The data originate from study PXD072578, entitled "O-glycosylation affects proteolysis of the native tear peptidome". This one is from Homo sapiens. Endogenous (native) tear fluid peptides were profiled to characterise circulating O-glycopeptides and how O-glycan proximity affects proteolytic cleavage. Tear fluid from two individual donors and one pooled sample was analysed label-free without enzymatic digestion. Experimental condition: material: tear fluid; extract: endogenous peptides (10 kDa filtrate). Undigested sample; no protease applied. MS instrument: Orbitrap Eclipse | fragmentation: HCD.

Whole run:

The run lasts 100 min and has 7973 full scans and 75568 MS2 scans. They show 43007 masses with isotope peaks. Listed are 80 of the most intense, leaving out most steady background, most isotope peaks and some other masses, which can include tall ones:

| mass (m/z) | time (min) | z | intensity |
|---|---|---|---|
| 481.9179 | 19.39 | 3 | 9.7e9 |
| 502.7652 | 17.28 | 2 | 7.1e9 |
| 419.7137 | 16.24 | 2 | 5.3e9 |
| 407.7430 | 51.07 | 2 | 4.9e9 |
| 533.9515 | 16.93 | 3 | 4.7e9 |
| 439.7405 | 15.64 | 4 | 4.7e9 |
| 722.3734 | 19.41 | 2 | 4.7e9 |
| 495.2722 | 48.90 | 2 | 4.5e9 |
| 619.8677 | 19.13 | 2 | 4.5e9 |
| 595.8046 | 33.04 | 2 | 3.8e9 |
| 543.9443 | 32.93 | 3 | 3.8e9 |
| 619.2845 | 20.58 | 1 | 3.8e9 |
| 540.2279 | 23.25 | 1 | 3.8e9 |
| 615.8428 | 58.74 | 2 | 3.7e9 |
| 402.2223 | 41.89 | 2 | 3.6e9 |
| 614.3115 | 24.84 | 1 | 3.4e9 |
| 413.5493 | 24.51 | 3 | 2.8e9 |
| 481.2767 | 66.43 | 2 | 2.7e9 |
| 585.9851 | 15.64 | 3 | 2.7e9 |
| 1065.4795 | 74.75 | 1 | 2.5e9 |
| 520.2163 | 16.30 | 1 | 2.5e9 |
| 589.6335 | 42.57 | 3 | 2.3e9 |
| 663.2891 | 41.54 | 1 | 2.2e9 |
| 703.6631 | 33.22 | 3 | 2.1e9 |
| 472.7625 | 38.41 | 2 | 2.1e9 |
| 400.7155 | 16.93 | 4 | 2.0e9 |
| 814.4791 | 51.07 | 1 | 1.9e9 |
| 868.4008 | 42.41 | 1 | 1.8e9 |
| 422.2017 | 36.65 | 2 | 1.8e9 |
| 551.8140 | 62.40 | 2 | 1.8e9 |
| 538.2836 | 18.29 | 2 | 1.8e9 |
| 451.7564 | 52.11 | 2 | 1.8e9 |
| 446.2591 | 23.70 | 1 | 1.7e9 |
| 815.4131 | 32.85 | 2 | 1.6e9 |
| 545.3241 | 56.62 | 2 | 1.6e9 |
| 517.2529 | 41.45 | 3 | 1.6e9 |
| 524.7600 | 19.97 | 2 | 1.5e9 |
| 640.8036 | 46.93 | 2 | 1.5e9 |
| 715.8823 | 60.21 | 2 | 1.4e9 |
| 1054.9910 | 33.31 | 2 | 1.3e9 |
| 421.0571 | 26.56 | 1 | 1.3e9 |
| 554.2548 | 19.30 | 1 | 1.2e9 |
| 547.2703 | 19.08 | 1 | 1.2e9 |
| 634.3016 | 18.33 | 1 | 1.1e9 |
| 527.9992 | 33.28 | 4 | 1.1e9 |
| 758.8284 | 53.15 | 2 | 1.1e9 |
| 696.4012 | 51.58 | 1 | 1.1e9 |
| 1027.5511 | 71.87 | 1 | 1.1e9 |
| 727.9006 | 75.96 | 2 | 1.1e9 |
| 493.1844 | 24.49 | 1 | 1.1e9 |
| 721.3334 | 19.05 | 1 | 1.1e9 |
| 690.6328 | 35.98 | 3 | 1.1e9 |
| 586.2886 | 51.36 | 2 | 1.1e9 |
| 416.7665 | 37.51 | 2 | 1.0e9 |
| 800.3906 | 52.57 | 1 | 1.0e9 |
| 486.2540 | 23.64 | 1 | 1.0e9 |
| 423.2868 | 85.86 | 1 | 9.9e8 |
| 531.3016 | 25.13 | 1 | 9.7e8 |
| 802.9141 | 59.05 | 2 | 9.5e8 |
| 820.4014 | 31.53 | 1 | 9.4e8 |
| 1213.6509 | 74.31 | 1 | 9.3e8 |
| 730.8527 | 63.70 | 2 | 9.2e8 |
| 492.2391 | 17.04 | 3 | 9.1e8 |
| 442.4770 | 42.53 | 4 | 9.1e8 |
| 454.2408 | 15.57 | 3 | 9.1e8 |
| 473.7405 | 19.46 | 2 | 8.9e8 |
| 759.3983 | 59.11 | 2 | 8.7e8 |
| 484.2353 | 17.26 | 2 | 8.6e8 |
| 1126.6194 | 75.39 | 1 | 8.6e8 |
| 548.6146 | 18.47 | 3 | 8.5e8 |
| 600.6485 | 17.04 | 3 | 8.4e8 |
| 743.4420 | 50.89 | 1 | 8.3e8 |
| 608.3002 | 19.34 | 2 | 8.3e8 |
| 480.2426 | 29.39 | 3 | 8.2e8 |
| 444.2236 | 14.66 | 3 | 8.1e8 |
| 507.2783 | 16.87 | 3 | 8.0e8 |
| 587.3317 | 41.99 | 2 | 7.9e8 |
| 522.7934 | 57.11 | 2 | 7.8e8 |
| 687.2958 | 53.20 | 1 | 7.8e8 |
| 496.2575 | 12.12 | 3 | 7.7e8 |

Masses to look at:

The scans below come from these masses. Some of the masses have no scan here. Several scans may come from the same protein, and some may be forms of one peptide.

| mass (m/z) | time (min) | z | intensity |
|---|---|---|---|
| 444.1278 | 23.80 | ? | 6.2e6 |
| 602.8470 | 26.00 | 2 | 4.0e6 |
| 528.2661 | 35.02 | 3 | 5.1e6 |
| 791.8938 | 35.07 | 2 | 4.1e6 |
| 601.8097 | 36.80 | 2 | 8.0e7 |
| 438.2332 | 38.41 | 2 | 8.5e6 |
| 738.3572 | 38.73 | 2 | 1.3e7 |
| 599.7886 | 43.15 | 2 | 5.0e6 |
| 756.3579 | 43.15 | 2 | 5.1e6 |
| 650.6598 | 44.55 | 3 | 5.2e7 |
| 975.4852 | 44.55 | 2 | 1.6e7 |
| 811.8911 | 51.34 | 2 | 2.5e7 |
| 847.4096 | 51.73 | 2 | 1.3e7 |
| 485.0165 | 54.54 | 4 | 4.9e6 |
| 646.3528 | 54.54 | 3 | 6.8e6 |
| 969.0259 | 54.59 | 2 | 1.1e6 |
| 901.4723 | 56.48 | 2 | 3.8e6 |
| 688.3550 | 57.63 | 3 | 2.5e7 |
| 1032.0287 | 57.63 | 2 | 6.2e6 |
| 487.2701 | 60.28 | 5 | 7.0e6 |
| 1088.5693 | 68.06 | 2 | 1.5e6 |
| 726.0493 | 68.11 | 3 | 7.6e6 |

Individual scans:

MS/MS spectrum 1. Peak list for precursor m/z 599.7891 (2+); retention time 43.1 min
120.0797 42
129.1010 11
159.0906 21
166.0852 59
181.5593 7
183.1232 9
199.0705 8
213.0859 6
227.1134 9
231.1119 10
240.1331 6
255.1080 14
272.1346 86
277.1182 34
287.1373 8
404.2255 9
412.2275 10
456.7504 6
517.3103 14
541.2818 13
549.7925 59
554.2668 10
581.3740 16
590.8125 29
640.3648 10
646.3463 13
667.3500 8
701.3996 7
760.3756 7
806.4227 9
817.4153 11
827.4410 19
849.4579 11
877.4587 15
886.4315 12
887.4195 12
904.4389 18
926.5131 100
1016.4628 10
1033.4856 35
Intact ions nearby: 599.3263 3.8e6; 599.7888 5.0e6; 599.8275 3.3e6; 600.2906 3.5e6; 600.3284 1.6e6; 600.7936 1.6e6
First choice: KQFIENGSEF (99%)
Peak annotations: 166.09: y1, 120.08: immonium F, 1033.49: b9, 277.12: y2-H2O, 904.44: b8, 517.31: b4, 646.35: b5, 886.43: b8-H2O, 887.42: b8-NH3, 817.42: b7, 1016.46: b9-NH3, 404.23: b3, 240.13: b2-NH3

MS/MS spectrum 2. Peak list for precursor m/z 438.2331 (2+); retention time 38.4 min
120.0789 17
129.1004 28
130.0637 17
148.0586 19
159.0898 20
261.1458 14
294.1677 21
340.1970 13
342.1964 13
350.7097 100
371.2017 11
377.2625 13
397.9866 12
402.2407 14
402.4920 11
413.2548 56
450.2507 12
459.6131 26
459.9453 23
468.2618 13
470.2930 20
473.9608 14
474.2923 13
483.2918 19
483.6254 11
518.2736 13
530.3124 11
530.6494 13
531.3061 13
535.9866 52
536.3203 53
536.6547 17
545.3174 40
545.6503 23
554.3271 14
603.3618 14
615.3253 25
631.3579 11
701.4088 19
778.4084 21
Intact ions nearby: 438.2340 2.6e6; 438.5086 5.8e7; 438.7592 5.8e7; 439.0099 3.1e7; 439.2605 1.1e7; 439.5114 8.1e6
First choice: PGGKQFIE (90%)
Peak annotations: 615.33: b6, 778.41: y7, 148.06: y1, 120.08: immonium F, 261.15: y2, 468.26: b5, 340.20: b4, 450.25: b5-H2O

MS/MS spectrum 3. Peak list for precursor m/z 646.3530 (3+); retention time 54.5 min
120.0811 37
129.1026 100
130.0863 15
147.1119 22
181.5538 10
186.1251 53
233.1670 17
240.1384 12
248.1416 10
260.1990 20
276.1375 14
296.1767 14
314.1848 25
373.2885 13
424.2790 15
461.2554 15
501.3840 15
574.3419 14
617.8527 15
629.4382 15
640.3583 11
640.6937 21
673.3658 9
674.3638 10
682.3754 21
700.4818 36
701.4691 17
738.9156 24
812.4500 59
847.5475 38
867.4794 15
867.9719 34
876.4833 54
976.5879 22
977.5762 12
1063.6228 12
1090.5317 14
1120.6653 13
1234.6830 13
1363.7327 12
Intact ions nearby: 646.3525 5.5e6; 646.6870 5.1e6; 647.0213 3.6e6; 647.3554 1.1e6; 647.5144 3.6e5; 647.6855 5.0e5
First choice: GKQFIENGSEFAQKLLK (99%)
Peak annotations: 129.10: y1-H2O, 812.45: y14^2, 876.48: y15^2, 186.13: b2, 847.55: y7, 120.08: immonium F, 700.48: y6, 867.97: y15-NH3^2, 314.18: b3, 738.92: y13^2, 147.11: y1, 976.59: y8, 640.69: parent-NH3^3, 682.38: y12^2, 260.20: y2, 867.48: y15-H2O^2, 461.26: b4, 629.44: y5, 617.85: y11^2, 501.38: y4, 130.09: y1-NH3, 424.28: y7^2, 574.34: b5, 1090.53: b10, 296.18: b3-H2O, 276.14: int(QF), 1120.67: y10, 1234.68: y11, 373.29: y3, 1363.73: y12, 1063.62: y9, 640.36: parent-H2O^3, 248.14: int(QF-CO), 673.37: y12-H2O^2

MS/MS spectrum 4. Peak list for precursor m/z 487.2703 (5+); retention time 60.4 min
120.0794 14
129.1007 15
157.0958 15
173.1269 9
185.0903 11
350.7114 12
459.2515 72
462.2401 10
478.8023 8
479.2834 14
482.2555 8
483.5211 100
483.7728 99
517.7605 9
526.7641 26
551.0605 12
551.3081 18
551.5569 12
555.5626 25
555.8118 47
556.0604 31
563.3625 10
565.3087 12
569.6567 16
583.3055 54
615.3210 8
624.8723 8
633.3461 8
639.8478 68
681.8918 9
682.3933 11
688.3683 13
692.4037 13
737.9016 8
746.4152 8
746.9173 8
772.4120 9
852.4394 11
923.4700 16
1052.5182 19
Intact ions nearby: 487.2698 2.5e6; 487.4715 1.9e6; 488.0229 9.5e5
First choice: GGVPGGKQFIENGSEFAQKLLKK (60%)
Peak annotations: 129.10: y1-H2O, 120.08: immonium F, 682.39: y12^2+i, 681.89: y12^2, 624.87: y11^2, 746.92: y13^2+i, 746.42: y13^2, 737.90: y13-NH3^2

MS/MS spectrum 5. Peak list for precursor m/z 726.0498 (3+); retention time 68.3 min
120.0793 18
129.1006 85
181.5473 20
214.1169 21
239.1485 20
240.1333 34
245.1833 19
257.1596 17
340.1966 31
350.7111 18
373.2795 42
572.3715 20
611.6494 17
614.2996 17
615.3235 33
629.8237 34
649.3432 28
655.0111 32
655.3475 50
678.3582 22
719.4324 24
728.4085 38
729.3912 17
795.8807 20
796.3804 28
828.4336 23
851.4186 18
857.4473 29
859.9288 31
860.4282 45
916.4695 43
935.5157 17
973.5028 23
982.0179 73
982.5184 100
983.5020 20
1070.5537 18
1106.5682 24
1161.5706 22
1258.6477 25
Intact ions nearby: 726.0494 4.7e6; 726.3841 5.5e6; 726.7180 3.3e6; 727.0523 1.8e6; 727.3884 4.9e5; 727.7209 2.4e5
First choice: GGVPGGKQFIENGSEFAQKLL (90%)
Peak annotations: 982.52: y18^2+i, 982.02: y18^2, 655.35: y18^3+i, 373.28: y3, 615.32: int(PGGKQF), 655.01: y18^3, 340.20: int(PGGK), 719.43: y6, 1106.57: y10, 973.50: y18-NH3^2, 828.43: b9, 214.12: b3, 572.37: y5, 245.18: y2, 1070.55: b11, 120.08: immonium F, 935.52: y8

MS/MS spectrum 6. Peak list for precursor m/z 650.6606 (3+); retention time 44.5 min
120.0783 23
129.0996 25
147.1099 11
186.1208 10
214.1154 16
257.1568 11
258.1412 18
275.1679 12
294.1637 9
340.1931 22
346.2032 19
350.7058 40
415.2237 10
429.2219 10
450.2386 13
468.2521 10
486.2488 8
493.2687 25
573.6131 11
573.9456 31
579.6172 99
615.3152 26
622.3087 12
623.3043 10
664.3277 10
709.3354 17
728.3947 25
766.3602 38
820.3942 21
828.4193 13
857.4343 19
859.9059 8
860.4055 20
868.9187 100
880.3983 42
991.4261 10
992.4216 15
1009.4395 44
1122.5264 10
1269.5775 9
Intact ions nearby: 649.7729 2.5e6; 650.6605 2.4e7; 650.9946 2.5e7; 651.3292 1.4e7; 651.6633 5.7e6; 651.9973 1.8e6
Compared with scan 5, this peptide measures about 226.17 Da lighter. Shared peaks include that scan's b3 and b9. Moved by the same mass: that scan's y3 to 147.11 (y1 here), y5 to 346.20 (y3 here), y6 to 493.27 (y4 here), y8 to 709.34 (y6 here), y10 to 880.40 (y8 here).
First choice: GGVPGGKQFIENGSEFAQK (99%)
Peak annotations: 868.92: y16^2, 579.62: y16^3, 1009.44: y9, 880.40: y8, 766.36: y7, 615.32: int(PGGKQF), 493.27: y4, 129.10: y1-H2O, 120.08: immonium F, 340.19: int(PGGK), 820.39: y15^2, 860.41: y16-NH3^2, 346.20: y3, 258.14: y2-NH3, 709.34: y6, 214.12: b3, 992.42: y9-NH3, 828.42: b9, 275.17: y2, 622.31: y5, 147.11: y1, 257.16: y2-H2O, 186.12: a3, 1122.53: y10, 664.33: b8-NH3, 468.25: int(PGGKQ), 991.43: y9-H2O, 859.91: y16-H2O^2

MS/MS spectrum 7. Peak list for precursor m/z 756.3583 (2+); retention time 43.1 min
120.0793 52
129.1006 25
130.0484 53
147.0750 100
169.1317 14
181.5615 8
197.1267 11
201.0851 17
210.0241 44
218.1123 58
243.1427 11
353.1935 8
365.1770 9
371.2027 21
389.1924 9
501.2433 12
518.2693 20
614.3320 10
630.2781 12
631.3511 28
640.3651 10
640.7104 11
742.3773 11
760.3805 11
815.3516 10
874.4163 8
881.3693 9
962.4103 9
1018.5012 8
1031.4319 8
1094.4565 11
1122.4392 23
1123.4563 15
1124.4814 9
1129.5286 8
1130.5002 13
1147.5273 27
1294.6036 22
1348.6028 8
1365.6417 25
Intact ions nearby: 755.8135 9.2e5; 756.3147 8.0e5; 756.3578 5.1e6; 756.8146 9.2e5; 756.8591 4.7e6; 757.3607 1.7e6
First choice: GGKQFIENGSEFAQ (99%)
Peak annotations: 147.08: y1, 218.11: y2, 130.05: y1-NH3, 120.08: immonium F, 631.35: b6, 1147.53: b11, 1365.64: b13, 1294.60: b12, 371.20: b4, 518.27: b5, 201.09: y2-NH3, 1130.50: b11-NH3, 501.24: b5-NH3, 742.38: b7-H2O, 760.38: b7, 243.14: b3, 614.33: b6-NH3, 1124.48: y10-NH3, 881.37: y8, 365.18: y3, 1018.50: b10, 1348.60: b13-NH3, 1129.53: b11-H2O, 353.19: b4-H2O

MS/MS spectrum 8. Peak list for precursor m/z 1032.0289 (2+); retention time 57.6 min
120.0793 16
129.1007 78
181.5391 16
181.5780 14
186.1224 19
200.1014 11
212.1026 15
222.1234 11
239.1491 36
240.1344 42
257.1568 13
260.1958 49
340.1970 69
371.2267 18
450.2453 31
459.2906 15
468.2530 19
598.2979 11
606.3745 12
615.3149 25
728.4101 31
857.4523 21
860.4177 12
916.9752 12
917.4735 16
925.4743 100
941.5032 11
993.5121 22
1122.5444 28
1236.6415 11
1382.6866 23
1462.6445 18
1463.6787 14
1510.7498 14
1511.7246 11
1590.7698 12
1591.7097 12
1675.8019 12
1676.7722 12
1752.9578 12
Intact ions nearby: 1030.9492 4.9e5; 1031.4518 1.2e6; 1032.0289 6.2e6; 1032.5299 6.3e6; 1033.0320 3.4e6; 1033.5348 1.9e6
Relative to scan 6, this peptide measures about 113.08 Da heavier. Moved by the same mass, divided by the ion's charge: that scan's y1 to 260.20 (y2 here), y3 to 459.29 (y4 here), y9 to 1122.54 (y10 here), y16^2 to 925.47 (y17^2 here).
First choice: GGVPGGKQFIENGSEFAQKL (90%)
Peak annotations: 925.47: y17^2, 340.20: int(PGGK), 260.20: y2, 1122.54: y10, 1382.69: y12, 186.12: a3, 468.25: int(PGGKQ), 371.23: y3-NH3, 120.08: immonium F, 212.10: int(PGG), 459.29: y4, 1510.75: y13, 1675.80: b17

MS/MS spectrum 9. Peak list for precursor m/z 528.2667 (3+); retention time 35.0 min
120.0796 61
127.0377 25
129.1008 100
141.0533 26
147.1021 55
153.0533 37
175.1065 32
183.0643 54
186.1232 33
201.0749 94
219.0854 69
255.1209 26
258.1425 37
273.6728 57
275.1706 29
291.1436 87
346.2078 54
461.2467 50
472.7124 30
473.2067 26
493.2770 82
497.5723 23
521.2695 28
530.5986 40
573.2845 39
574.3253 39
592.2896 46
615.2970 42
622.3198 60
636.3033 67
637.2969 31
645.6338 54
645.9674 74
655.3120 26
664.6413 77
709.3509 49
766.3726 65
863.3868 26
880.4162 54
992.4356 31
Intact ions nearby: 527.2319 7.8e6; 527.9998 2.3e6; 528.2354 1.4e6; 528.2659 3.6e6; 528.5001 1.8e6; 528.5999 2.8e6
Compared with scan 3, the neutral mass is about 354.26 Da lighter. Shared peaks include that scan's b2 and b4. Shifted by that mass: that scan's y7 to 493.28 (y4 here), y8 to 622.32 (y5 here), y9 to 709.35 (y6 here), y11 to 880.42 (y8 here).
First choice: GKQFIENGSEFAQK (99%)
Peak annotations: 129.10: y1-H2O, 493.28: y4, 766.37: y7, 120.08: immonium F, 622.32: y5, 880.42: y8, 346.21: y3, 461.25: b4, 709.35: y6, 258.14: y2-NH3, 186.12: b2, 992.44: y9-NH3, 275.17: y2, 863.39: y8-NH3

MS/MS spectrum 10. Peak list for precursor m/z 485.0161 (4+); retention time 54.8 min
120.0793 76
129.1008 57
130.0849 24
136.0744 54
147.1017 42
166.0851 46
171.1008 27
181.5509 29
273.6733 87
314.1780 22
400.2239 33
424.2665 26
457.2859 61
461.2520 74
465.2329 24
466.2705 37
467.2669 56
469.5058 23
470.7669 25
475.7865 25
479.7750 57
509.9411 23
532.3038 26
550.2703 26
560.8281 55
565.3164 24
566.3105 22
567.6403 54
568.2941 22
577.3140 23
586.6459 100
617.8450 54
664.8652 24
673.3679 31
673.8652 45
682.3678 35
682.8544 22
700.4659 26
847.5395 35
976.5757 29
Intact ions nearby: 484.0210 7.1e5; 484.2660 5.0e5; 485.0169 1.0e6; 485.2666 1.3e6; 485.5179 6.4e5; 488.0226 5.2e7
Same neutral mass as scan 3, in a different charge state and at about the same time. The peaks in common include scan 3's b3, b4, y6, y7, y8, y11^2 and y12^2.
First choice: GKQFIENGSEFAQKLLK (99%)
Peak annotations: 120.08: immonium F, 461.25: b4, 129.10: y1-H2O, 560.83: y10^2, 617.85: y11^2, 673.87: y12-H2O^2+i, 682.37: y12^2, 847.54: y7, 673.37: y12-H2O^2, 976.58: y8, 424.27: y7^2, 532.30: y9^2, 700.47: y6, 130.08: y1-NH3, 314.18: b3

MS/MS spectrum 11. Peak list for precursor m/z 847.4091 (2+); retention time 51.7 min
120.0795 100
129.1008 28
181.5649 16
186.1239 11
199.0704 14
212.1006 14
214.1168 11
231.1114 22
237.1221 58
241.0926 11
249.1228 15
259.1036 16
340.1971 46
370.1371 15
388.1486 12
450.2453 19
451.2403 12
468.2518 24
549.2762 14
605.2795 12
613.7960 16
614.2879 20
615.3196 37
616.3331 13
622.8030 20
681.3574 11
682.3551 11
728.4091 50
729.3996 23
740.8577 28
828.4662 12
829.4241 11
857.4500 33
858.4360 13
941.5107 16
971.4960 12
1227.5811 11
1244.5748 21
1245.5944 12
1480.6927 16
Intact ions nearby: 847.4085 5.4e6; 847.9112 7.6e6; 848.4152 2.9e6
First choice: GGVPGGKQFIENGSEFA (90%)
Peak annotations: 120.08: immonium F, 237.12: y2, 340.20: int(PGGK), 615.32: int(PGGKQF), 740.86: y14^2, 468.25: int(PGGKQ), 941.51: b10, 1480.69: y14, 259.10: int(NGS), 212.10: int(PGG), 241.09: int(NGS-H2O), 186.12: a3, 681.36: b8, 214.12: b3

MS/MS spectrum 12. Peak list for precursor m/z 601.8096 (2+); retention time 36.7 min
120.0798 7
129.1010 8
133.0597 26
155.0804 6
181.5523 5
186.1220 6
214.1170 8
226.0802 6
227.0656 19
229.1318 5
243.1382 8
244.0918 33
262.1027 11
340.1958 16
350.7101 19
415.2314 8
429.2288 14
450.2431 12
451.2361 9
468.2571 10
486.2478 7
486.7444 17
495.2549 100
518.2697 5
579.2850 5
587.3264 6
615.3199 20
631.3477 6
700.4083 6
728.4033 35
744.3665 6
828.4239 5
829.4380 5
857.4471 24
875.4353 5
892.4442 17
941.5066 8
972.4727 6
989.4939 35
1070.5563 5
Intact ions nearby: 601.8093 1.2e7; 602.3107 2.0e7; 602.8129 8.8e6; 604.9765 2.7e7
Relative to scan 11, the neutral mass is about 491.20 Da lighter. Recurring here: that scan's b3 and b10. Moved by the same mass, divided by the ion's charge: that scan's y14 to 989.49 (y9 here), y14^2 to 495.25 (y9^2 here).
First choice: GGVPGGKQFIEN (90%)
Peak annotations: 495.25: y9^2, 989.49: y9, 244.09: y2-H2O, 133.06: y1, 615.32: int(PGGKQF), 892.44: y8, 486.74: y9-NH3^2, 340.20: int(PGGK), 262.10: y2, 941.51: b10, 214.12: b3, 120.08: immonium F, 486.25: y9-H2O^2, 972.47: y9-NH3, 155.08: int(PG), 186.12: a3, 1070.56: b11, 875.44: y8-NH3, 828.42: b9

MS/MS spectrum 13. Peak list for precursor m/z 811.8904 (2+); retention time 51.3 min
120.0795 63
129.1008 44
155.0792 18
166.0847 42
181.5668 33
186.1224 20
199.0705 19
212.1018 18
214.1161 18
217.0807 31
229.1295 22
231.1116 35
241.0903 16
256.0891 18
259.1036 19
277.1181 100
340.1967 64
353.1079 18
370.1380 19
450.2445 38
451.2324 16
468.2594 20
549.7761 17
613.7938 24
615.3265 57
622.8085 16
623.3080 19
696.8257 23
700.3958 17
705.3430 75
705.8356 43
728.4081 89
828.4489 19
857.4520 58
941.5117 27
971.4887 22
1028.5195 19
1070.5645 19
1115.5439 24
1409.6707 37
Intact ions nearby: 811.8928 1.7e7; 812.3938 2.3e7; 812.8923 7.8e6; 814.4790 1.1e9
Relative to scan 11, this peptide measures about 71.04 Da lighter. The peaks in common include that scan's b3 and b10. Shifted by that mass, divided by the ion's charge: scan 11's y2 to 166.08 (y1 here), y14 to 1409.67 (y13 here), y14^2 to 705.34 (y13^2 here).
First choice: GGVPGGKQFIENGSEF (90%)
Peak annotations: 277.12: y2-H2O, 705.34: y13^2, 340.20: int(PGGK), 120.08: immonium F, 615.33: int(PGGKQF), 166.08: y1, 1409.67: y13, 941.51: b10, 696.83: y13-NH3^2, 186.12: a3, 468.26: int(PGGKQ), 828.45: b9, 1070.56: b11, 259.10: int(NGS), 214.12: b3, 212.10: int(PGG)

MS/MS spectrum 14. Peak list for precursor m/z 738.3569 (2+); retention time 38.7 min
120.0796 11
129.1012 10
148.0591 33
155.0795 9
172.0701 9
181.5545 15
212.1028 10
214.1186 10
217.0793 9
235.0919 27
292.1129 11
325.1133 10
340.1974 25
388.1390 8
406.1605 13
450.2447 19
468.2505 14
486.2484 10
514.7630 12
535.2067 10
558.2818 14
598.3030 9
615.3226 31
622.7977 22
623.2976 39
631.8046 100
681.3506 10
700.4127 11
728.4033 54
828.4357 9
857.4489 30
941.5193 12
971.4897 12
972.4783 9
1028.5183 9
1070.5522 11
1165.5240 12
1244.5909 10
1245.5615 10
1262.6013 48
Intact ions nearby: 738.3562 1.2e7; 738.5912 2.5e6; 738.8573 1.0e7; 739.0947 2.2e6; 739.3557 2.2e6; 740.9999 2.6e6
Against scan 13, the neutral mass is about 147.07 Da lighter. Recurring here: scan 13's b3, b9, b10 and b11. Shifted by that mass, divided by the ion's charge: scan 13's y13 to 1262.60 (y12 here), y13^2 to 631.80 (y12^2 here).
First choice: GGVPGGKQFIENGSE (99%)
Peak annotations: 631.80: y12^2, 1262.60: y12, 623.30: y12-NH3^2, 148.06: y1, 615.32: int(PGGKQF), 235.09: y2, 340.20: int(PGGK), 622.80: y12-H2O^2, 406.16: y4, 941.52: b10, 292.11: y3, 1070.55: b11, 120.08: immonium F, 212.10: int(PGG), 535.21: y5, 1244.59: y12-H2O, 1245.56: y12-NH3, 214.12: b3, 155.08: int(PG), 828.44: b9, 172.07: int(NG), 217.08: y2-H2O, 388.14: y4-H2O

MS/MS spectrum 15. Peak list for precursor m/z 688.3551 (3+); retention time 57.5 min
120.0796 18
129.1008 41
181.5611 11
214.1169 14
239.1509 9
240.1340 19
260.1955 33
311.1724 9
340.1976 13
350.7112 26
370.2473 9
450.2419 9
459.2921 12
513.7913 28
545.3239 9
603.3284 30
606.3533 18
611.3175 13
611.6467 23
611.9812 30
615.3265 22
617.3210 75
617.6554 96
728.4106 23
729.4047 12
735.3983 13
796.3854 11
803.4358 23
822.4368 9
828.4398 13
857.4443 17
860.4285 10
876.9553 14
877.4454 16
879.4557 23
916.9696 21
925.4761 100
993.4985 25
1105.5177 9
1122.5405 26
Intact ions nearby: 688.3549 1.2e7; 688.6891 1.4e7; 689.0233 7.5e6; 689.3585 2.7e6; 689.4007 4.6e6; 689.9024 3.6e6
The same neutral mass as scan 8, in a different charge state and at about the same time. Recurring here: that scan's y2, y4, y10 and y17^2.
First choice: GGVPGGKQFIENGSEFAQKL (99%)
Peak annotations: 925.48: y17^2, 617.66: y17^3+i, 617.32: y17^3, 260.20: y2, 1122.54: y10, 993.50: y9, 879.46: y8, 615.33: int(PGGKQF), 916.97: y17-NH3^2, 606.35: y5, 120.08: immonium F, 214.12: b3, 876.96: y16^2, 828.44: b9, 340.20: int(PGGK), 735.40: y6, 459.29: y4, 1105.52: y10-NH3, 822.44: y7, 370.25: y3-H2O, 311.17: b4

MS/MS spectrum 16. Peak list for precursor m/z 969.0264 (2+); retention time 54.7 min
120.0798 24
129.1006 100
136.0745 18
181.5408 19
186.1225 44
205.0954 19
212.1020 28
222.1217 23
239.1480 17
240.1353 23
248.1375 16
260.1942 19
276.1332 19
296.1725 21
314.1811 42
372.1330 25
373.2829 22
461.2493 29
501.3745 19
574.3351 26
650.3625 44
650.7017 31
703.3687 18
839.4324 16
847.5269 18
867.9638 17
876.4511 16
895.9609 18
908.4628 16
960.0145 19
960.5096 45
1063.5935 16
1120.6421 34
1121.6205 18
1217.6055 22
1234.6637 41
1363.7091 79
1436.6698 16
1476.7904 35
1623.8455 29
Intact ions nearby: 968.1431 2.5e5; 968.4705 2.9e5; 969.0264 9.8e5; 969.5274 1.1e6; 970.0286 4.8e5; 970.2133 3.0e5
Same neutral mass as scan 3, at another charge and at about the same time. The peaks in common include that scan's b4, b5, y2, y3, y4, y10, y11 and y12.
First choice: GKQFIENGSEFAQKLLK (99%)
Peak annotations: 129.10: y1-H2O, 1363.71: y12, 960.51: parent-NH3^2, 186.12: b2, 314.18: b3, 1234.66: y11, 1476.79: y13, 1120.64: y10, 1623.85: y14, 461.25: b4, 574.34: b5, 120.08: immonium F, 373.28: y3, 296.17: b3-H2O, 260.19: y2, 276.13: int(QF), 501.37: y4, 960.01: parent-H2O^2, 895.96: b16^2, 703.37: b6, 847.53: y7, 867.96: y15-NH3^2, 839.43: b15^2, 876.45: y15^2, 1436.67: b13, 248.14: int(QF-CO), 1063.59: y9

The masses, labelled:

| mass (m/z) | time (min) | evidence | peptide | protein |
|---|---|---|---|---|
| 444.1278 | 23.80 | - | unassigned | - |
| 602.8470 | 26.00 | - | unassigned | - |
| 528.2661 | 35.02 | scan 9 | GKQFIENGSEFAQK | LACRT |
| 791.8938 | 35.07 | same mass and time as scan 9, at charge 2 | GKQFIENGSEFAQK | LACRT |
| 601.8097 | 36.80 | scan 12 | GGVPGGKQFIEN | LACRT |
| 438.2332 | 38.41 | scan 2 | PGGKQFIE | LACRT |
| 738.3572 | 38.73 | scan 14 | GGVPGGKQFIENGSE | LACRT |
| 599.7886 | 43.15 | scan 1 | KQFIENGSEF | LACRT |
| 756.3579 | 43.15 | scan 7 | GGKQFIENGSEFAQ | LACRT |
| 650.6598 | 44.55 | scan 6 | GGVPGGKQFIENGSEFAQK | LACRT |
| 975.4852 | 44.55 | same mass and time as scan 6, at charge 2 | GGVPGGKQFIENGSEFAQK | LACRT |
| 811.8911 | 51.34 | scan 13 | GGVPGGKQFIENGSEF | LACRT |
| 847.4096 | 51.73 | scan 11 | GGVPGGKQFIENGSEFA | LACRT |
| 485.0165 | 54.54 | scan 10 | GKQFIENGSEFAQKLLK | LACRT |
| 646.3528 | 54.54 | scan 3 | GKQFIENGSEFAQKLLK | LACRT |
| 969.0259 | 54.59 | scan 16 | GKQFIENGSEFAQKLLK | LACRT |
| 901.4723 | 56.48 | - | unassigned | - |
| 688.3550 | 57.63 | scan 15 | GGVPGGKQFIENGSEFAQKL | LACRT |
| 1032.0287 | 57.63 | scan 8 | GGVPGGKQFIENGSEFAQKL | LACRT |
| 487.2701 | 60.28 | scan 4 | GGVPGGKQFIENGSEFAQKLLKK (uncertain) | LACRT, if the peptide is right |
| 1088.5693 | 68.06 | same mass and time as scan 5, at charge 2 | GGVPGGKQFIENGSEFAQKLL | LACRT |
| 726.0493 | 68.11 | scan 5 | GGVPGGKQFIENGSEFAQKLL | LACRT |

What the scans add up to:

- Scans 1, 2, 3, 5, 6, 7, 8, 9, 10, 11, 12, 13, 14, 15 and 16: 12 peptides of Extracellular glycoprotein lacritin (LACRT, Q9GZZ8). These scans cover residues 108-129 of its 138 residues. Scan 4 may belong here too.